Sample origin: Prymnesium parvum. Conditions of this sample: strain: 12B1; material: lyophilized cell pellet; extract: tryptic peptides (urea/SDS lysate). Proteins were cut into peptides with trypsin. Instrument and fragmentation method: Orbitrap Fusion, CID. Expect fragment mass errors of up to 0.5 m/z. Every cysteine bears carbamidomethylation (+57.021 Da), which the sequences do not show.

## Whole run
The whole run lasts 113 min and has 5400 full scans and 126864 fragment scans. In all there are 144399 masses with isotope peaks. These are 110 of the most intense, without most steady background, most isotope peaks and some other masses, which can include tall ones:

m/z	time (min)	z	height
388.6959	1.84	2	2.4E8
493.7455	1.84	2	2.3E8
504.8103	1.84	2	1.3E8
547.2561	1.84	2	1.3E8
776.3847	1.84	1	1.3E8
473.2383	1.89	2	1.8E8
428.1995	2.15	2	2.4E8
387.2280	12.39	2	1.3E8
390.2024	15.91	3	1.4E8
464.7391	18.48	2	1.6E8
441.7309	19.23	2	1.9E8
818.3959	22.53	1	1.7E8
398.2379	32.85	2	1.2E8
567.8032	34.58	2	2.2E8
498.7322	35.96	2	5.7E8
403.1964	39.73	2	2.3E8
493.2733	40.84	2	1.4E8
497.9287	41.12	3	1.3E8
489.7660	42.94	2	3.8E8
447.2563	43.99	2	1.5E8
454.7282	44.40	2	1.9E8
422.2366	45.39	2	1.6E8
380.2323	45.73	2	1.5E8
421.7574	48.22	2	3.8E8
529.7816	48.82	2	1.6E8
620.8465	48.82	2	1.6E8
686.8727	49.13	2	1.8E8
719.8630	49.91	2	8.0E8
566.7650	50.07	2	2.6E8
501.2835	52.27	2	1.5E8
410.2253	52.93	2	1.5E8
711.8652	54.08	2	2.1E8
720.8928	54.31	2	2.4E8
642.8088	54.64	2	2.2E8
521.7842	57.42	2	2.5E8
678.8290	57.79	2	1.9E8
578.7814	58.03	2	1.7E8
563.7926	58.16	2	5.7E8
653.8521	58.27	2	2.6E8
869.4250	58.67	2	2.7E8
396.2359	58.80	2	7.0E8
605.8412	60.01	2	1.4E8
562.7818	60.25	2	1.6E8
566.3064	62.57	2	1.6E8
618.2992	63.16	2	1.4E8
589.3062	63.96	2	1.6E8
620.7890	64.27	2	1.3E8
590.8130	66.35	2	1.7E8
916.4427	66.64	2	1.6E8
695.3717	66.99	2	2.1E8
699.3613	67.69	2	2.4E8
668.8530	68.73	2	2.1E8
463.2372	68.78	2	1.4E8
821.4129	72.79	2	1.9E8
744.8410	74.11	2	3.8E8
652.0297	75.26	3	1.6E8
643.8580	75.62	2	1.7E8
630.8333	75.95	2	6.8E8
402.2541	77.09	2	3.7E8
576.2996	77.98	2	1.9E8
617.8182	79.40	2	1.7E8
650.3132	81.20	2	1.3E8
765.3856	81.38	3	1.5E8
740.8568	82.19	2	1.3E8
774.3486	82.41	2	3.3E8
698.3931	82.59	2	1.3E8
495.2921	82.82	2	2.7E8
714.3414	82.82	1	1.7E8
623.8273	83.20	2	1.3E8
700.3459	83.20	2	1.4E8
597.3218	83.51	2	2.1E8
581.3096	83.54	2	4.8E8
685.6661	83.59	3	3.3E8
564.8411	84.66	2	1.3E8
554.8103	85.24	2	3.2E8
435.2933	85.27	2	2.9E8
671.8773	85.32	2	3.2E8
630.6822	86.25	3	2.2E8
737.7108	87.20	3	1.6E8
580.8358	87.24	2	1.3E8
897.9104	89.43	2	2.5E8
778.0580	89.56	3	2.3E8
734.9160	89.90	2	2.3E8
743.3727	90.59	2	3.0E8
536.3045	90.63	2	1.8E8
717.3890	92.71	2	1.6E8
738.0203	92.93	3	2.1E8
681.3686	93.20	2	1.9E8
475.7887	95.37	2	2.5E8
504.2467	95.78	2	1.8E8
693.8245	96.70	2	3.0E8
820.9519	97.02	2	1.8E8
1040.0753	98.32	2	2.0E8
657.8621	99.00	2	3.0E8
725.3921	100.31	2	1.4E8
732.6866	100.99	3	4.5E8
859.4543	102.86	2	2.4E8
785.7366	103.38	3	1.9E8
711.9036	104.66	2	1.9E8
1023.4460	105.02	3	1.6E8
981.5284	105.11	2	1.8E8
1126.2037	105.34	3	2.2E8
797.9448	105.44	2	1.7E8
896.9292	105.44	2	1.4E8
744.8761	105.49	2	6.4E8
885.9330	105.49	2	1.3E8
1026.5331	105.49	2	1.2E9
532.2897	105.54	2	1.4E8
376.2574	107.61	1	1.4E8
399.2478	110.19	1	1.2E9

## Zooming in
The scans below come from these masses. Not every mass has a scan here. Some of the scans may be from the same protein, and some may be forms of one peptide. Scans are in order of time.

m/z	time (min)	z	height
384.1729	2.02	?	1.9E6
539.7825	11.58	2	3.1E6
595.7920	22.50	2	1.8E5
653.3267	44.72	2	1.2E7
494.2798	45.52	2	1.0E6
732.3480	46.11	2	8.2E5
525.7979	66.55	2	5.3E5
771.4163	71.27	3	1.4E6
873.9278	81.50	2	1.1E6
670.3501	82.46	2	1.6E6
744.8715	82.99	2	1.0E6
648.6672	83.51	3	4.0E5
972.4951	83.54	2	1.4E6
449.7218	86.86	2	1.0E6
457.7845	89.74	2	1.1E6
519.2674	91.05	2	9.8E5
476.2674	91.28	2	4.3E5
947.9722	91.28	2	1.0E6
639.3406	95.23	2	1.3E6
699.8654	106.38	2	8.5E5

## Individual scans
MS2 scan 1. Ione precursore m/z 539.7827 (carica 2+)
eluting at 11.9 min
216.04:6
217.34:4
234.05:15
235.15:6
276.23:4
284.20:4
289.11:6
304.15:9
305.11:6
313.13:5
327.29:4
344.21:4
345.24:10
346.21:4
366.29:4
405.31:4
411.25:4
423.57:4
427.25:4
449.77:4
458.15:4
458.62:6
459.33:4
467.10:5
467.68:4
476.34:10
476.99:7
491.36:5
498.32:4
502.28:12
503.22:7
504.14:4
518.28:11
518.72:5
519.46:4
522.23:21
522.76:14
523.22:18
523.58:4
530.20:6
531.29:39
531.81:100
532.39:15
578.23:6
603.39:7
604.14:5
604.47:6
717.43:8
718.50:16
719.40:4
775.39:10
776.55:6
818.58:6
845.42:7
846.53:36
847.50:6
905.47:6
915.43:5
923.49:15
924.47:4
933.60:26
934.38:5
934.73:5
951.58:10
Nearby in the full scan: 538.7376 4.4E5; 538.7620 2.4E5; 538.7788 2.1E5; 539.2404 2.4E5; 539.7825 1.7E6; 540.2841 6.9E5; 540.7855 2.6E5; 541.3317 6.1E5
Top candidate: RFPTTNQSK
Estimated confidence: 0.99
Matched peaks: 234.05 (y2) | 476.34 (y4) | 775.39 (y7) | 304.15 (b2) | 502.28 (b4) | 603.39 (b5) | 717.43 (b6) | 845.42 (b7) | 344.21 (y3-H2O) | 345.24 (y3-NH3) | 905.47 (y8-NH3) | 915.43 (b8-NH3) | 276.23 (a2) | 776.55 (y7 M+1)

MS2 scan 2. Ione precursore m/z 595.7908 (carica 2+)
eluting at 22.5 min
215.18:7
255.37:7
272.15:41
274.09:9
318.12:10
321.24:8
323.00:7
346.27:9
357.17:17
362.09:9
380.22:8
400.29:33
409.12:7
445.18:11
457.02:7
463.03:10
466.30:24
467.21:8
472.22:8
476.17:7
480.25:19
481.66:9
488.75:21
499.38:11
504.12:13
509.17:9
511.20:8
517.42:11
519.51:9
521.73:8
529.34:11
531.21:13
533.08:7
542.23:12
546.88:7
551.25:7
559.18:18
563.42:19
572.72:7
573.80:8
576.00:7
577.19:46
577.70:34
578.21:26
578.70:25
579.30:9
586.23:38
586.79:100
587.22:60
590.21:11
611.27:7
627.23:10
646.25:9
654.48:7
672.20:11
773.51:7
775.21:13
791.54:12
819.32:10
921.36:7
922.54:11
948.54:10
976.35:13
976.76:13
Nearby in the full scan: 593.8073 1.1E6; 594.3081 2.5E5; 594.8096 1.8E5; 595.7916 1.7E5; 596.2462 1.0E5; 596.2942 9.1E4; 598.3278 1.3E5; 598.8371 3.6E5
Top candidate: LTSNM(ox)EVQPR
Estimated confidence: 0.99
Matched peaks: 272.15 (y2) | 400.29 (y3) | 499.38 (y4) | 976.35 (y8) | 488.75 (y8++) | 215.18 (b2) | 563.42 (b5) | 791.54 (b7) | 611.27 (y5-NH3) | 773.51 (b7-H2O) | 274.09 (a3) | 586.79 (p-H2O++)

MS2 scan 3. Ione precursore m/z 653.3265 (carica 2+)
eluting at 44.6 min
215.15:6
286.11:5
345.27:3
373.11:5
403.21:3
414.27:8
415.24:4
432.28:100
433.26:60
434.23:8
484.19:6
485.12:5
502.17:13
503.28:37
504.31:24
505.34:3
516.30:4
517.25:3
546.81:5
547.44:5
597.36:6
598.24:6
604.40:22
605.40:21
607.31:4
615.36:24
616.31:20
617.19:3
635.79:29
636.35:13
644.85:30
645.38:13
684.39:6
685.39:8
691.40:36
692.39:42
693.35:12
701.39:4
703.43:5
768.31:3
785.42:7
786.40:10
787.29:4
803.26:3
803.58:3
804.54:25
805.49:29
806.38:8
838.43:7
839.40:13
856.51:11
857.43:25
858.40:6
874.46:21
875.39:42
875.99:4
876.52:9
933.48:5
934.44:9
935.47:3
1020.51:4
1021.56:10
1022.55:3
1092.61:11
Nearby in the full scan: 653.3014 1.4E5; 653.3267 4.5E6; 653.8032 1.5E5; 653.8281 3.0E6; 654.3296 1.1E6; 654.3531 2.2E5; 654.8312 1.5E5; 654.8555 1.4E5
Top candidate: VDASELSTAPTSK
Estimated confidence: 0.99
Matched peaks: 432.28 (y4) | 503.28 (y5) | 604.40 (y6) | 691.40 (y7) | 804.54 (y8) | 933.48 (y9) | 1020.51 (y10) | 215.15 (b2) | 286.11 (b3) | 373.11 (b4) | 502.17 (b5) | 615.36 (b6) | 874.46 (b9) | 414.27 (y4-H2O) | 484.19 (b5-H2O) | 597.36 (b6-H2O) | 684.39 (b7-H2O) | 785.42 (b8-H2O) | 856.51 (b9-H2O) | 345.27 (a4) | 786.40 (y8-H2O or b8-NH3)

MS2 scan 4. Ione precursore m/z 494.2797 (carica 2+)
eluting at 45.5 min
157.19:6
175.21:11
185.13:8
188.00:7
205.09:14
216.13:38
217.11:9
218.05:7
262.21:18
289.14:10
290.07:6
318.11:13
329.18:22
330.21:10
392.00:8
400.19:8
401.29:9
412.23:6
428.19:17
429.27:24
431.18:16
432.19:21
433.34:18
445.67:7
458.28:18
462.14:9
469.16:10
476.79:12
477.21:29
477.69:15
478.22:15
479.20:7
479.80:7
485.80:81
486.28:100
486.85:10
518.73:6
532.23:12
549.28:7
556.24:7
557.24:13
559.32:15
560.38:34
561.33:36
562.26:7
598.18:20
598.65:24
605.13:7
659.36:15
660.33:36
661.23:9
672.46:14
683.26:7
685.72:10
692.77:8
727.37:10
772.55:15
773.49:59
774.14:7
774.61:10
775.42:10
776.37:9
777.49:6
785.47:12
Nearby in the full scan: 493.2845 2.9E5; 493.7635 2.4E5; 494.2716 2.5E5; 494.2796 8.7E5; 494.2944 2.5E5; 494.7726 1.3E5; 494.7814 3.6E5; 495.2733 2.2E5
Top candidate: SQLVQGLSR
Estimated confidence: 0.99
Matched peaks: 175.21 (y1) | 262.21 (y2) | 432.19 (y4) | 560.38 (y5) | 659.36 (y6) | 772.55 (y7) | 216.13 (b2) | 329.18 (b3) | 428.19 (b4) | 556.24 (b5) | 157.19 (y1-H2O) | 188.00 (a2) | 785.47 (a8)

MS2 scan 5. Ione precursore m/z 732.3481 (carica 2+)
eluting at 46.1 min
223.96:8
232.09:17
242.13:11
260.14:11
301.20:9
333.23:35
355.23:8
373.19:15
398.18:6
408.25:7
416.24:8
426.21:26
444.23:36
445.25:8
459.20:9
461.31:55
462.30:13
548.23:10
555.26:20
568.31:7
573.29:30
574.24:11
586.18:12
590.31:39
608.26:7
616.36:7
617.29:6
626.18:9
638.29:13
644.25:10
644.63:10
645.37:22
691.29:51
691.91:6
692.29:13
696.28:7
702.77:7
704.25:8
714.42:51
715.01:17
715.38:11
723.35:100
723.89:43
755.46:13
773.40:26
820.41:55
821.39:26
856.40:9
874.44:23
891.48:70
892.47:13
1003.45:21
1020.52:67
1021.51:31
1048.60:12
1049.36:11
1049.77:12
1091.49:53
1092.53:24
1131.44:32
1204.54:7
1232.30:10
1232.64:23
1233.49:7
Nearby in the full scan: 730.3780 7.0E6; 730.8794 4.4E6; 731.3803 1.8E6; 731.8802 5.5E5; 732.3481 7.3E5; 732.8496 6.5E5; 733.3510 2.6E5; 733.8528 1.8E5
Top candidate: TSALAEAETEQTGR
Estimated confidence: 0.99
Matched peaks: 333.23 (y3) | 461.31 (y4) | 590.31 (y5) | 691.29 (y6) | 820.41 (y7) | 891.48 (y8) | 1020.52 (y9) | 1091.49 (y10) | 638.29 (y12++) | 260.14 (b3) | 373.19 (b4) | 444.23 (b5) | 573.29 (b6) | 644.25 (b7) | 773.40 (b8) | 874.44 (b9) | 1003.45 (b10) | 1131.44 (b11) | 1232.64 (b12) | 242.13 (b3-H2O) | 355.23 (b4-H2O) | 426.21 (b5-H2O) | 555.26 (b6-H2O) | 755.46 (b8-H2O) | 856.40 (b9-H2O) | 416.24 (a5) | 616.36 (a7) | 232.09 (y2 or a3) | 723.35 (p-H2O++) | 445.25 (b5 M+1) | 462.30 (y4 M+1) | 574.24 (b6 M+1) | 821.39 (y7 M+1) | 892.47 (y8 M+1) | 1021.51 (y9 M+1) | 1092.53 (y10 M+1) | 1233.49 (b12 M+1)

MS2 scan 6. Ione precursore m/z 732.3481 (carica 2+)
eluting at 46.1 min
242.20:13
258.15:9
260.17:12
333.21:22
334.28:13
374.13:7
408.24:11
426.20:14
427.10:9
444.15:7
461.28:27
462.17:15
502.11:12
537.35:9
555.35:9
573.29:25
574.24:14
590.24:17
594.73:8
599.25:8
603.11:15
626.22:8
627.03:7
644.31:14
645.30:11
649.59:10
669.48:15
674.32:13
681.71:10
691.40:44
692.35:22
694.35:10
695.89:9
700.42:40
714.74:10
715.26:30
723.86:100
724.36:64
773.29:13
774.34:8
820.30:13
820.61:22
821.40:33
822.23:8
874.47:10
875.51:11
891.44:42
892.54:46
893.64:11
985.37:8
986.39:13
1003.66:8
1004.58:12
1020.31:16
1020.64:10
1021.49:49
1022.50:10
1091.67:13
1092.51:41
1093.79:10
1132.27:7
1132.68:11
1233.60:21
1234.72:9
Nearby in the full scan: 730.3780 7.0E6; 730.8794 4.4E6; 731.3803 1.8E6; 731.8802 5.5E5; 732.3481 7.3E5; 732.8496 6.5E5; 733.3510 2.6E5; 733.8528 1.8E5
Same precursor as scan 5 and at about the same time. The peaks in common include that scan's b10, y3, y4, y5, y6, y7, y8 and y10.
Top candidate: TSALAEAETEQTGR
Estimated confidence: 0.99
Matched peaks: 333.21 (y3) | 461.28 (y4) | 590.24 (y5) | 691.40 (y6) | 820.30 (y7) | 891.44 (y8) | 1091.67 (y10) | 603.11 (y11++) | 260.17 (b3) | 573.29 (b6) | 644.31 (b7) | 773.29 (b8) | 874.47 (b9) | 1003.66 (b10) | 674.32 (y6-NH3) | 242.20 (b3-H2O) | 426.20 (b5-H2O) | 555.35 (b6-H2O) | 985.37 (b10-H2O) | 692.35 (y6 M+1) | 774.34 (b8 M+1)

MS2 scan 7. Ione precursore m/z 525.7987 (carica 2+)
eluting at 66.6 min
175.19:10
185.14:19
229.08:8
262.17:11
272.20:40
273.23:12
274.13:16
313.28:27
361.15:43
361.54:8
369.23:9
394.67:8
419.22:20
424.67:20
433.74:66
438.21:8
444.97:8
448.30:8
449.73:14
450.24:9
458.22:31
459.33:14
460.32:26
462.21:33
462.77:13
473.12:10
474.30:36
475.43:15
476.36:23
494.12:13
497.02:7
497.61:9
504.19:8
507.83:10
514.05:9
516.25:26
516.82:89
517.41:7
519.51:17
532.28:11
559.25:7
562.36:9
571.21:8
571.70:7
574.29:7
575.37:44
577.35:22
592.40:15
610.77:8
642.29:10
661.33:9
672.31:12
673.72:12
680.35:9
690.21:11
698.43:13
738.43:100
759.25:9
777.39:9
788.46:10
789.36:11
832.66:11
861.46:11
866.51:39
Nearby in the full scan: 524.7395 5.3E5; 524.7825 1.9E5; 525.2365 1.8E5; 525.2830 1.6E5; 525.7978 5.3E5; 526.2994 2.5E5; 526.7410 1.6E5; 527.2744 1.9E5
Top candidate: ALQYTISVR
Estimated confidence: 0.99
Matched peaks: 175.19 (y1) | 274.13 (y2) | 361.15 (y3) | 474.30 (y4) | 575.37 (y5) | 738.43 (y6) | 866.51 (y7) | 433.74 (y7++) | 185.14 (b2) | 313.28 (b3) | 476.36 (b4) | 577.35 (b5) | 777.39 (b7) | 458.22 (b4-H2O) | 559.25 (b5-H2O) | 672.31 (b6-H2O) | 448.30 (a4) | 516.82 (p-H2O++) | 475.43 (y4 M+1)

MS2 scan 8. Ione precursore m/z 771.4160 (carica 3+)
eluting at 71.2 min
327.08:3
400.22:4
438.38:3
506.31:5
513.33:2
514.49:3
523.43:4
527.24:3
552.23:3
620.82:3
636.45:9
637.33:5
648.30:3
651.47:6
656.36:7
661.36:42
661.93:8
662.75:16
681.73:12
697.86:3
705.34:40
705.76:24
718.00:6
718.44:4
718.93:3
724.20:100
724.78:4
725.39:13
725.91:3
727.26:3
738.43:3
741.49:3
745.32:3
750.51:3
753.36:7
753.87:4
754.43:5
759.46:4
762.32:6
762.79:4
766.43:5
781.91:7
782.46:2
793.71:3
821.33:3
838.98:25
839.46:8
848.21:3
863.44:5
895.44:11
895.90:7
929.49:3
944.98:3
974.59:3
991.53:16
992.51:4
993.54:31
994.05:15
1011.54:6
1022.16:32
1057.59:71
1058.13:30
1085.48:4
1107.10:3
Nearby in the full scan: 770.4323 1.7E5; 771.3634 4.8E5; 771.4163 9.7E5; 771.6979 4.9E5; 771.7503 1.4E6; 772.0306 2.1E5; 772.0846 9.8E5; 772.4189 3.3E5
Top candidate: VVAGPVLNLQPGRPPTSNDQPR
Estimated confidence: 0.99
Matched peaks: 400.22 (y3) | 1011.54 (y9) | 661.36 (y12++) | 781.91 (y14++) | 838.98 (y15++) | 895.44 (y16++) | 944.98 (y17++) | 993.54 (y18++) | 662.75 (y18+++) | 1022.16 (y19++) | 681.73 (y19+++) | 1057.59 (y20++) | 705.34 (y20+++) | 1107.10 (y21++) | 523.43 (b6) | 636.45 (b7) | 750.51 (b8) | 863.44 (b9) | 991.53 (b10) | 651.47 (b13++) | 974.59 (b10-NH3) | 637.33 (b7 M+1) | 992.51 (b10 M+1)

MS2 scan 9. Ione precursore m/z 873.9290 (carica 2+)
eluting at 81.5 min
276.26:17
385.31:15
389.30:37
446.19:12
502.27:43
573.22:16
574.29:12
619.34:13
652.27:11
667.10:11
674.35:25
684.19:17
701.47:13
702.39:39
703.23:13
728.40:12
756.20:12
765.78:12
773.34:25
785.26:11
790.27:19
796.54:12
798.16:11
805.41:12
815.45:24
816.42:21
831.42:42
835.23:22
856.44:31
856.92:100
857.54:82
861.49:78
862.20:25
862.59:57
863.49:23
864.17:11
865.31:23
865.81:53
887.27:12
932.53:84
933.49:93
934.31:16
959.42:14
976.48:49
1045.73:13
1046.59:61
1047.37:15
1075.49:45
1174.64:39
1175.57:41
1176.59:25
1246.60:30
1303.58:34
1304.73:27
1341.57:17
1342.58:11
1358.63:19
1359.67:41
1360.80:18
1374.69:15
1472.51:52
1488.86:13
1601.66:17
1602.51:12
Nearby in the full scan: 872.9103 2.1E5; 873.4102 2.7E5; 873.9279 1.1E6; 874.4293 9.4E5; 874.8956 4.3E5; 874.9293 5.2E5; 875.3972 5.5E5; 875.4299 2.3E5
Top candidate: LSDQEELACQALIEK
Estimated confidence: 0.99
Matched peaks: 276.26 (y2) | 389.30 (y3) | 502.27 (y4) | 701.47 (y6) | 861.49 (y7) | 932.53 (y8) | 1045.73 (y9) | 1174.64 (y10) | 1303.58 (y11) | 652.27 (y11++) | 702.39 (b6) | 815.45 (b7) | 1046.59 (b9) | 1358.63 (b12) | 684.19 (b6-H2O) | 1341.57 (b12-NH3) | 674.35 (a6) | 573.22 (b5 or y5) | 865.31 (p-H2O++) | 865.81 (p-NH3++) | 703.23 (b6 M+1) | 1304.73 (y11 M+1) | 1342.58 (b12-NH3 M+1)

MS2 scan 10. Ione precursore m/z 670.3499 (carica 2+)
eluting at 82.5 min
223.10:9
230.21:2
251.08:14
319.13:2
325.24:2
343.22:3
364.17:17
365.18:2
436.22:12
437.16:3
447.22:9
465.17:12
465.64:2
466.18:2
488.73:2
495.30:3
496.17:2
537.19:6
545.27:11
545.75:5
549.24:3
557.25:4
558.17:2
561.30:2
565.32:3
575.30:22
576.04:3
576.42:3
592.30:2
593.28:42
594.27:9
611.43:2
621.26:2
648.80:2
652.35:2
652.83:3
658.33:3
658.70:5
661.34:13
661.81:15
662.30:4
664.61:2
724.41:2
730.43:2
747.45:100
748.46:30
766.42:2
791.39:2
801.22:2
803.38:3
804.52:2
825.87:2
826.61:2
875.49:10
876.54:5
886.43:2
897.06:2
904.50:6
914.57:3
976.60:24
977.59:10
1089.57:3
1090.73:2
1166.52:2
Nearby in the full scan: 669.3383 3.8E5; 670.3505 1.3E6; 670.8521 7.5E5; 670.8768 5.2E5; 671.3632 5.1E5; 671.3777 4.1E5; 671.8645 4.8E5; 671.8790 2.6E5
Top candidate: SYITQPLTGGFR
Estimated confidence: 0.99
Matched peaks: 436.22 (y4) | 537.19 (y5) | 747.45 (y7) | 875.49 (y8) | 976.60 (y9) | 1089.57 (y10) | 545.27 (y10++) | 251.08 (b2) | 364.17 (b3) | 465.17 (b4) | 593.28 (b5) | 803.38 (b7) | 904.50 (b8) | 447.22 (b4-H2O) | 575.30 (b5-H2O) | 886.43 (b8-H2O) | 223.10 (a2) | 565.32 (a5) | 661.34 (p-H2O++) | 365.18 (b3 M+1) | 594.27 (b5 M+1) | 748.46 (y7 M+1) | 804.52 (b7 M+1) | 977.59 (y9 M+1) | 1090.73 (y10 M+1)

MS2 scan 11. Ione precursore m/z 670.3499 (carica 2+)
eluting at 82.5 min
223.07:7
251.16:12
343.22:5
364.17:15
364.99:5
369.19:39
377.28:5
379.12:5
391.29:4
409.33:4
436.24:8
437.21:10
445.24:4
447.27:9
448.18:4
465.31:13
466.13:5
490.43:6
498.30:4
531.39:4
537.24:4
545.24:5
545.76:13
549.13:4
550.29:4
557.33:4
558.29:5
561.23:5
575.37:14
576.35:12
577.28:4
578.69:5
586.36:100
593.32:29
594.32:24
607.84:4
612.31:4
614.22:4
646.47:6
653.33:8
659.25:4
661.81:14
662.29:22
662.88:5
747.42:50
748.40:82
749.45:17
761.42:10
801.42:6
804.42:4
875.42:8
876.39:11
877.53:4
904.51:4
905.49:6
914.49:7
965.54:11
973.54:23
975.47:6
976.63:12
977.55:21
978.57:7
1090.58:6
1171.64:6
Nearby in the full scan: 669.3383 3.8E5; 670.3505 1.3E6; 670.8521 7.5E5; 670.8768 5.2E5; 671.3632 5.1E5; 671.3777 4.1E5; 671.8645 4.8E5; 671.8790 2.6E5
Same precursor as scan 10 and at about the same time. Shared peaks include scan 10's b4, b5, b8, y4, y5, y7, y8 and y9.
Top candidate: SYITQPLTGGFR
Estimated confidence: 0.99
Matched peaks: 379.12 (y3) | 436.24 (y4) | 537.24 (y5) | 747.42 (y7) | 875.42 (y8) | 976.63 (y9) | 251.16 (b2) | 364.17 (b3) | 465.31 (b4) | 593.32 (b5) | 904.51 (b8) | 447.27 (b4-H2O) | 575.37 (b5-H2O) | 223.07 (a2) | 437.21 (a4) | 364.99 (b3 M+1) | 466.13 (b4 M+1)

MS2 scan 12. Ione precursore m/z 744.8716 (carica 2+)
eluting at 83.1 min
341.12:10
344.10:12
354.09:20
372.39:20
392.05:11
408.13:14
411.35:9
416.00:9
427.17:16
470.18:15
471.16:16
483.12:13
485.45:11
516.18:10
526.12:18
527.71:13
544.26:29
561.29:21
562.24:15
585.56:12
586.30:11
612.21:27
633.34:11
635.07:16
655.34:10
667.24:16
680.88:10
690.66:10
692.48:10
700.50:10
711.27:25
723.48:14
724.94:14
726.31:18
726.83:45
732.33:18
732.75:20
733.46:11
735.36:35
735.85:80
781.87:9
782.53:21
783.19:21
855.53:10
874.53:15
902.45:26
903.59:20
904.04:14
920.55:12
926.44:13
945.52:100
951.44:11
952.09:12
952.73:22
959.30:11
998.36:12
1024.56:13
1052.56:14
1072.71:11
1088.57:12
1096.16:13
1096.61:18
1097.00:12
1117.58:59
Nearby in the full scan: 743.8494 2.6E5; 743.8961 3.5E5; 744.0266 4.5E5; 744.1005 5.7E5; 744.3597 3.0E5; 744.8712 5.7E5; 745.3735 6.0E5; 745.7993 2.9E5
Top candidate: not identified

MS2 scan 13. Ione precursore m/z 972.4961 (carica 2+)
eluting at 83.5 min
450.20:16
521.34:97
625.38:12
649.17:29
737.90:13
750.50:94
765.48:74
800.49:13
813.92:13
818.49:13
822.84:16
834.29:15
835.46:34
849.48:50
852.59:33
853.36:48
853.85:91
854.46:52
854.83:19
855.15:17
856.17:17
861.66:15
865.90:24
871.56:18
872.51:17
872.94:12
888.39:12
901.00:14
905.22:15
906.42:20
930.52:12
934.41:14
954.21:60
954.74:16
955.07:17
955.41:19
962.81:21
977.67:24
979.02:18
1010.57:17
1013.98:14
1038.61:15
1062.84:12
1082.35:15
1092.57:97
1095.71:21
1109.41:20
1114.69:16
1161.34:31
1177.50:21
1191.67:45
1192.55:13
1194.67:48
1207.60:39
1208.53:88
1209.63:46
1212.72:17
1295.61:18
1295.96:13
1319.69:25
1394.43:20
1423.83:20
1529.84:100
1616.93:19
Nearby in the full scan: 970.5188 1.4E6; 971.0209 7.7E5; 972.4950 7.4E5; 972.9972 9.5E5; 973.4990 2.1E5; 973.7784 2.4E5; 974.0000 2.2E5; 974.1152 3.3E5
Top candidate: NVNSPIQVDQVTQAQFR
Estimated confidence: 0.99
Matched peaks: 450.20 (y3) | 521.34 (y4) | 750.50 (y6) | 849.48 (y7) | 977.67 (y8) | 1092.57 (y9) | 1191.67 (y10) | 1319.69 (y11) | 1529.84 (y13) | 765.48 (y13++) | 1616.93 (y14) | 865.90 (y15++) | 625.38 (b6) | 852.59 (b8) | 1095.71 (b10) | 1194.67 (b11) | 1295.61 (b12) | 1423.83 (b13) | 835.46 (b8-NH3) | 1192.55 (y10 M+1)

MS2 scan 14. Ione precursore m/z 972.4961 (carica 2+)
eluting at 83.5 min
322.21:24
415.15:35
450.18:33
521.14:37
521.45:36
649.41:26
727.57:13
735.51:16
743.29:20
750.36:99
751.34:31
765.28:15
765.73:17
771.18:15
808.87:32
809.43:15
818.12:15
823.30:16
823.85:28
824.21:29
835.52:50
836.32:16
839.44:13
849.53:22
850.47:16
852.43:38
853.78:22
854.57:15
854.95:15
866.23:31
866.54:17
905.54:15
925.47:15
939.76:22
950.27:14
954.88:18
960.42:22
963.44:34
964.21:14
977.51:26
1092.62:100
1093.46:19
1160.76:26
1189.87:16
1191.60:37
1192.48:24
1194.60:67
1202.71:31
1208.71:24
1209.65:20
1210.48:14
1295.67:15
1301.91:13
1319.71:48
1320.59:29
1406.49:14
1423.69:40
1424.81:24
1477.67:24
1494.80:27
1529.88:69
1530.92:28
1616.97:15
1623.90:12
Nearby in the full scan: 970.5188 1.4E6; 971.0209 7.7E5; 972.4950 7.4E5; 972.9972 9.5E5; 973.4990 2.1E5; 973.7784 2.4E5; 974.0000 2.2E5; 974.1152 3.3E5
The same precursor as scan 13 and at about the same time. Recurring here: scan 13's y7, y8, y9, y10, y11, y13, y14 and y15++.
Top candidate: NVNSPIQVDQVTQAQFR
Estimated confidence: 0.99
Matched peaks: 322.21 (y2) | 450.18 (y3) | 521.14 (y4) | 649.41 (y5) | 750.36 (y6) | 849.53 (y7) | 977.51 (y8) | 1092.62 (y9) | 1191.60 (y10) | 1319.71 (y11) | 1529.88 (y13) | 1616.97 (y14) | 808.87 (y14++) | 866.23 (y15++) | 415.15 (b4) | 852.43 (b8) | 1194.60 (b11) | 1295.67 (b12) | 1423.69 (b13) | 1494.80 (b14) | 735.51 (b7-H2O) | 1477.67 (b14-NH3) | 963.44 (p-H2O++) | 751.34 (y6 M+1) | 1093.46 (y9 M+1) | 1192.48 (y10 M+1) | 1320.59 (y11 M+1) | 1424.81 (b13 M+1) | 1530.92 (y13 M+1)

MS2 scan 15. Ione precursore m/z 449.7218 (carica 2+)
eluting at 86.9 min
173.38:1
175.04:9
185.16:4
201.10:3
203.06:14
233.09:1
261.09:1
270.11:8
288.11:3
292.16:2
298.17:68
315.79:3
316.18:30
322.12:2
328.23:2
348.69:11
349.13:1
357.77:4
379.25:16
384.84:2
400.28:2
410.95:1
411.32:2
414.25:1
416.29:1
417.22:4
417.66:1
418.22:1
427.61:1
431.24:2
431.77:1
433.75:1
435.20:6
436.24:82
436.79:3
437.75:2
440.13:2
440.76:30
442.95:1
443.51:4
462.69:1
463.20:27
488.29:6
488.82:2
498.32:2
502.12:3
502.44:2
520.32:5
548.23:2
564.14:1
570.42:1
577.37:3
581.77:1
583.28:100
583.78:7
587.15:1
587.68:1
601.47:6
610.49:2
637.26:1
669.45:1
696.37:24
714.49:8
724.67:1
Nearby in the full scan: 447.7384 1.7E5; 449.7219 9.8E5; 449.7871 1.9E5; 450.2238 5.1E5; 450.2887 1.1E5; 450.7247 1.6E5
Top candidate: DSLFGGFR
Estimated confidence: 0.99
Matched peaks: 322.12 (y2) | 379.25 (y3) | 436.24 (y4) | 583.28 (y5) | 696.37 (y6) | 348.69 (y6++) | 203.06 (b2) | 316.18 (b3) | 463.20 (b4) | 520.32 (b5) | 577.37 (b6) | 185.16 (b2-H2O) | 298.17 (b3-H2O) | 288.11 (a3) | 435.20 (a4) | 175.04 (a2 or y1) | 440.76 (p-H2O++)

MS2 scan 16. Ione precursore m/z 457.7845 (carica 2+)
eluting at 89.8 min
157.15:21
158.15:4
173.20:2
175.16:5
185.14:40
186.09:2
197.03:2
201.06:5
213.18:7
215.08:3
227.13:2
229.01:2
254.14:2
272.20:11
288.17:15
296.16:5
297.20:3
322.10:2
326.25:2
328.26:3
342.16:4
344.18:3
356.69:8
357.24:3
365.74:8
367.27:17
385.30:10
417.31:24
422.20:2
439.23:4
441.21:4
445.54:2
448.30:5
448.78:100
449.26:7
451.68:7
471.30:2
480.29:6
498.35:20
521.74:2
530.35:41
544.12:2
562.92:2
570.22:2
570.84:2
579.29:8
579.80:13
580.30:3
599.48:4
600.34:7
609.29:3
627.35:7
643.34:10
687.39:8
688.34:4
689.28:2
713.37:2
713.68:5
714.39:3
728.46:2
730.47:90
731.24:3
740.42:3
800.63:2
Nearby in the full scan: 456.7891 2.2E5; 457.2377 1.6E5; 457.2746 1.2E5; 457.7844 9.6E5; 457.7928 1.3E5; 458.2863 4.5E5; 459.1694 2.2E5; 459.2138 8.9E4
Top candidate: ALSLLELR
Estimated confidence: 0.99
Matched peaks: 175.16 (y1) | 288.17 (y2) | 417.31 (y3) | 530.35 (y4) | 643.34 (y5) | 730.47 (y6) | 365.74 (y6++) | 185.14 (b2) | 272.20 (b3) | 385.30 (b4) | 498.35 (b5) | 627.35 (b6) | 740.42 (b7) | 254.14 (b3-H2O) | 367.27 (b4-H2O) | 480.29 (b5-H2O) | 609.29 (b6-H2O) | 157.15 (a2 or y1-H2O) | 448.78 (p-H2O++)

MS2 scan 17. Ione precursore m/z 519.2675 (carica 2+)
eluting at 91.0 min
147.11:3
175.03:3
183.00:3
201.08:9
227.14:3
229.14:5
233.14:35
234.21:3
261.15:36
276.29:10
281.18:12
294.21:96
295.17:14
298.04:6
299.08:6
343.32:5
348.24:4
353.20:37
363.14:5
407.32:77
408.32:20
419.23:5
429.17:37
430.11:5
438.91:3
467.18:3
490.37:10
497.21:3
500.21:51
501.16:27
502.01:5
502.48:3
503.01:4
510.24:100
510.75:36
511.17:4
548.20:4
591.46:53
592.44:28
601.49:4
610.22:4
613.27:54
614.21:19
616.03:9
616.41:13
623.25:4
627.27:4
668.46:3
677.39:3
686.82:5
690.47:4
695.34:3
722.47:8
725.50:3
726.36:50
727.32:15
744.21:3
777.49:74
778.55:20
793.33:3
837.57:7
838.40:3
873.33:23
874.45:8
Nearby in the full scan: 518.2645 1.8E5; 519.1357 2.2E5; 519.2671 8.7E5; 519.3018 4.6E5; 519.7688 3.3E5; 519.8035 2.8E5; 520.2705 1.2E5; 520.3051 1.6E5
Top candidate: EADMALLFK
Estimated confidence: 0.99
Matched peaks: 147.11 (y1) | 294.21 (y2) | 407.32 (y3) | 261.15 (y4++) | 591.46 (y5) | 722.47 (y6) | 837.57 (y7) | 201.08 (b2) | 276.29 (y2-H2O) | 183.00 (b2-H2O) | 298.04 (b3-H2O) | 429.17 (b4-H2O) | 500.21 (b5-H2O) | 613.27 (b6-H2O) | 726.36 (b7-H2O) | 873.33 (b8-H2O) | 510.24 (p-H2O++) | 408.32 (y3 M+1) | 430.11 (b4-H2O M+1) | 592.44 (y5 M+1) | 614.21 (b6-H2O M+1) | 727.32 (b7-H2O M+1) | 838.40 (y7 M+1) | 874.45 (b8-H2O M+1)

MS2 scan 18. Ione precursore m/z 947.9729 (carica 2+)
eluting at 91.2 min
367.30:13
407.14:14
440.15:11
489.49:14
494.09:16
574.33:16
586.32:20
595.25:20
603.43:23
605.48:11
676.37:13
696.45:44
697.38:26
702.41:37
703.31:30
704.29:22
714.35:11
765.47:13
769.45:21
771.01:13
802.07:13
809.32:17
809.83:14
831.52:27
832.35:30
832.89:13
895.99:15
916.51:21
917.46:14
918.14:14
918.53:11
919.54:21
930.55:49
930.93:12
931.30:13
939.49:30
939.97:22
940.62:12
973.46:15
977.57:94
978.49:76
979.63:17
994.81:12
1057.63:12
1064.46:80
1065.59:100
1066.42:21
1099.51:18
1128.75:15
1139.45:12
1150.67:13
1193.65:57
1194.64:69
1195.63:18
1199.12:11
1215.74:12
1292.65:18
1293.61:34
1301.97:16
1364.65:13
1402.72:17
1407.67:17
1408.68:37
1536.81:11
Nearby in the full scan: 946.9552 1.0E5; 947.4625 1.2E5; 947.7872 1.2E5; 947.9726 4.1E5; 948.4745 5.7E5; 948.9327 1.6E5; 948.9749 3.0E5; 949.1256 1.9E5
Top candidate: LFVQDVESPALTTSMEK
Estimated confidence: 0.99
Matched peaks: 407.14 (y3) | 595.25 (y5) | 696.45 (y6) | 977.57 (y9) | 489.49 (y9++) | 1064.46 (y10) | 1193.65 (y11) | 1292.65 (y12) | 1407.67 (y13) | 603.43 (b5) | 702.41 (b6) | 831.52 (b7) | 586.32 (b5-NH3) | 697.38 (y6 M+1)

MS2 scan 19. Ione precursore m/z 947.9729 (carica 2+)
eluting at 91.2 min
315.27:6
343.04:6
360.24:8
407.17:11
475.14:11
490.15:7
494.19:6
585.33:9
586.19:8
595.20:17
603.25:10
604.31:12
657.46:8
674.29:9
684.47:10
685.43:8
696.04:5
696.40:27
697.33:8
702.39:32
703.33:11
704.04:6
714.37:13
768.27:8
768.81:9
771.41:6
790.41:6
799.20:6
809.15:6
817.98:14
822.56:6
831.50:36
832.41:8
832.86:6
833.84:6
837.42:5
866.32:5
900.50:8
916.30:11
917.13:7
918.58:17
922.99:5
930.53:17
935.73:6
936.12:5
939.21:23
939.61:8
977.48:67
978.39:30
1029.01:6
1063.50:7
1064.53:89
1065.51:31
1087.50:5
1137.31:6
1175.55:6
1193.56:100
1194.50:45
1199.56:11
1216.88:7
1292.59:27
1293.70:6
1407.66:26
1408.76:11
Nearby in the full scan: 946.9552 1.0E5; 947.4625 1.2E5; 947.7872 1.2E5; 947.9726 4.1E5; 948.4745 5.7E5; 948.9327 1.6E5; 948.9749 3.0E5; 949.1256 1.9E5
The same precursor as scan 18 and at about the same time. Shared peaks include scan 18's y3, y5, y6, y9, y10, y11, y12 and y13.
Top candidate: LFVQDVESPALTTSMEK
Estimated confidence: 0.99
Matched peaks: 407.17 (y3) | 494.19 (y4) | 595.20 (y5) | 696.40 (y6) | 977.48 (y9) | 1064.53 (y10) | 1193.56 (y11) | 1292.59 (y12) | 1407.66 (y13) | 768.81 (y14++) | 817.98 (y15++) | 360.24 (b3) | 603.25 (b5) | 702.39 (b6) | 831.50 (b7) | 918.58 (b8) | 1199.56 (b11) | 1175.55 (y11-H2O) | 585.33 (b5-H2O) | 684.47 (b6-H2O) | 900.50 (b8-H2O) | 674.29 (a6) | 939.21 (p-H2O++) | 697.33 (y6 M+1) | 703.33 (b6 M+1) | 832.41 (b7 M+1) | 978.39 (y9 M+1) | 1065.51 (y10 M+1) | 1194.50 (y11 M+1) | 1293.70 (y12 M+1) | 1408.76 (y13 M+1)

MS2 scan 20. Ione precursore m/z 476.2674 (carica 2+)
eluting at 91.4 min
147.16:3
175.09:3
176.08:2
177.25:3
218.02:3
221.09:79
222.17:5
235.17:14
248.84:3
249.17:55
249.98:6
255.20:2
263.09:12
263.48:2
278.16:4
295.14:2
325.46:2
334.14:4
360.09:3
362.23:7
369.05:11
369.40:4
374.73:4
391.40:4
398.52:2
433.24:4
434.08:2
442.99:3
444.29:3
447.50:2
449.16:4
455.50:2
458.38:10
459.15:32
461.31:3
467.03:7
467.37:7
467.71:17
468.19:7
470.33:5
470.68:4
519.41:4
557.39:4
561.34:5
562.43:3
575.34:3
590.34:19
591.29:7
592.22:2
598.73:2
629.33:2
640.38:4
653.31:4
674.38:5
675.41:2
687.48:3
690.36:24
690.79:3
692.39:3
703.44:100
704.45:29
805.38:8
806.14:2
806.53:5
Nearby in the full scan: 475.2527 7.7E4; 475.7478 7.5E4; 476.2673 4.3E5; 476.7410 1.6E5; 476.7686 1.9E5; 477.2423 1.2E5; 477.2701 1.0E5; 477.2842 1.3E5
Top candidate: TFLAQLMK
Estimated confidence: 0.99
Matched peaks: 147.16 (y1) | 278.16 (y2) | 391.40 (y3) | 519.41 (y4) | 590.34 (y5) | 703.44 (y6) | 249.17 (b2) | 362.23 (b3) | 433.24 (b4) | 561.34 (b5) | 674.38 (b6) | 805.38 (b7) | 221.09 (a2) | 334.14 (a3) | 591.29 (y5 M+1) | 675.41 (b6 M+1) | 704.45 (y6 M+1)

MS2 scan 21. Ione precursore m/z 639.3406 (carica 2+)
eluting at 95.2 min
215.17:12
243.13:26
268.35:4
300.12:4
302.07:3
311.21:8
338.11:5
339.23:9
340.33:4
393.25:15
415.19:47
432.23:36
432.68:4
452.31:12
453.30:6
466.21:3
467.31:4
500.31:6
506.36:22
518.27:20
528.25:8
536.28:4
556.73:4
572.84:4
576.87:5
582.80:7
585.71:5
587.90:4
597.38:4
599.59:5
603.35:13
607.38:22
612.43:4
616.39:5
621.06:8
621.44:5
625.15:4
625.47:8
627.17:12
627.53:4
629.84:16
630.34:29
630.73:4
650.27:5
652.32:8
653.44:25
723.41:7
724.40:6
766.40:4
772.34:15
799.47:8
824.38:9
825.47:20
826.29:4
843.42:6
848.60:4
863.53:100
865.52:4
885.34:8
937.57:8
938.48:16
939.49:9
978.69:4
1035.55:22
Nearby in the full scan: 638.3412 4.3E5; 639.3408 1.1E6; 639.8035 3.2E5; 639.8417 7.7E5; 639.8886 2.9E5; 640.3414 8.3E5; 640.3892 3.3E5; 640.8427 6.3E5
Top candidate: APGLLTAWQ(deam)YR picked at isotope +1
Estimated confidence: 0.55
Matched peaks: 338.11 (y2) | 467.31 (y3) | 653.44 (y4) | 825.47 (y6) | 938.48 (y7) | 603.35 (y10++) | 339.23 (b4) | 452.31 (b5) | 311.21 (a4) | 629.84 (p-H2O++) | 826.29 (y6 M+1)

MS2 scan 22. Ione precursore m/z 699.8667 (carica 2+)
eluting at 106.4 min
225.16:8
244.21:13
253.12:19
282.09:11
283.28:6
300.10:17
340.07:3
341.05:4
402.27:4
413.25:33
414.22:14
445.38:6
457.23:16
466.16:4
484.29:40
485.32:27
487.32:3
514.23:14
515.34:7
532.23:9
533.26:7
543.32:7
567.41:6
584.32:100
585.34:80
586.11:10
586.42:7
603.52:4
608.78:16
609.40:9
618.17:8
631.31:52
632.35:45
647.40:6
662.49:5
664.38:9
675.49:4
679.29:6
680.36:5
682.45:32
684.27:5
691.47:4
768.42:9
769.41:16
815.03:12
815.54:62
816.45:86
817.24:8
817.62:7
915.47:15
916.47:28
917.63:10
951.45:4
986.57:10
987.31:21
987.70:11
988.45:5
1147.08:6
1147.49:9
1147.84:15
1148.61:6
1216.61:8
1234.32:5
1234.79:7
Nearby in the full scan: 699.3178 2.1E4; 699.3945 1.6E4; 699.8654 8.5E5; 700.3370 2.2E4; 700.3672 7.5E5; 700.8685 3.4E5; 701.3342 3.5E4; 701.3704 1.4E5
Top candidate: none found

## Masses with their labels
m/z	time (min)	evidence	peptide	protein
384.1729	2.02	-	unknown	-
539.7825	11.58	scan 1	RFPTTNQSK	Cytochrome c oxidase subunit (A0AB34K2J6)
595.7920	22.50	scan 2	LTSNM(ox)EVQPR	EF-hand domain-containing protein (A0AB34IBS7)
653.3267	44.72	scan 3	VDASELSTAPTSK	Cytochrome c oxidase subunit (A0AB34K2J6)
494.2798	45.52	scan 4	SQLVQGLSR	EF-hand domain-containing protein (A0AB34IBS7)
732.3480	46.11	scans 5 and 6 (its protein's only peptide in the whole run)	TSALAEAETEQTGR	Aldehyde dehydrogenase domain-containing protein (A0AB34IEV5) (rests on one peptide)
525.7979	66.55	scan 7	ALQYTISVR	EF-hand domain-containing protein (A0AB34IBS7)
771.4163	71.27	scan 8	VVAGPVLNLQPGRPPTSNDQPR	EF-hand domain-containing protein (A0AB34IBS7)
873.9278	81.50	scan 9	LSDQEELACQALIEK	EF-hand domain-containing protein (A0AB34IBS7)
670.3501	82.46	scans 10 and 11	SYITQPLTGGFR	EF-hand domain-containing protein (A0AB34IBS7)
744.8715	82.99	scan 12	unknown	-
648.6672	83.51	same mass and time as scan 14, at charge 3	NVNSPIQVDQVTQAQFR	EF-hand domain-containing protein (A0AB34IBS7)
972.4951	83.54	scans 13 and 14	NVNSPIQVDQVTQAQFR	EF-hand domain-containing protein (A0AB34IBS7)
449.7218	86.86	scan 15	DSLFGGFR	EF-hand domain-containing protein (A0AB34IBS7)
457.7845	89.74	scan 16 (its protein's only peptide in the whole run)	ALSLLELR	Polycystin cation channel PKD1/PKD2 domain-containing protein (A0AB34J2L2) (rests on one peptide)
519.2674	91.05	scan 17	EADMALLFK	EF-hand domain-containing protein (A0AB34IBS7)
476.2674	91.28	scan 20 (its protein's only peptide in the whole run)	TFLAQLMK	Enoyl reductase (ER) domain-containing protein (A0AB34IK65) (rests on one peptide)
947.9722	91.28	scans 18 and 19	LFVQDVESPALTTSMEK	EF-hand domain-containing protein (A0AB34IBS7)
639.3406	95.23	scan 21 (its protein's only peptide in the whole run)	APGLLTAWQ(deam)YR picked at isotope +1 (uncertain)	Polycystin cation channel PKD1/PKD2 domain-containing protein (A0AB34J2L2), if the peptide is right (rests on one peptide)
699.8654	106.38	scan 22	unknown	-

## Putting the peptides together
- Scans 1 and 3: 2 peptides of Cytochrome c oxidase subunit (AB1Y20_015813, A0AB34K2J6). These scans cover residues 2-23 of its 88 residues.
- Scans 2, 4, 7, 8, 9, 10, 11, 13, 14, 15, 17, 18 and 19: 10 peptides of EF-hand domain-containing protein (AB1Y20_016585, A0AB34IBS7). These scans cover residues 133-147, 169-185, 238-249, 367-383, 529-550, 833-841, 914-923, 987-995, 1002-1010 and 1045-1052 of its 1065 residues.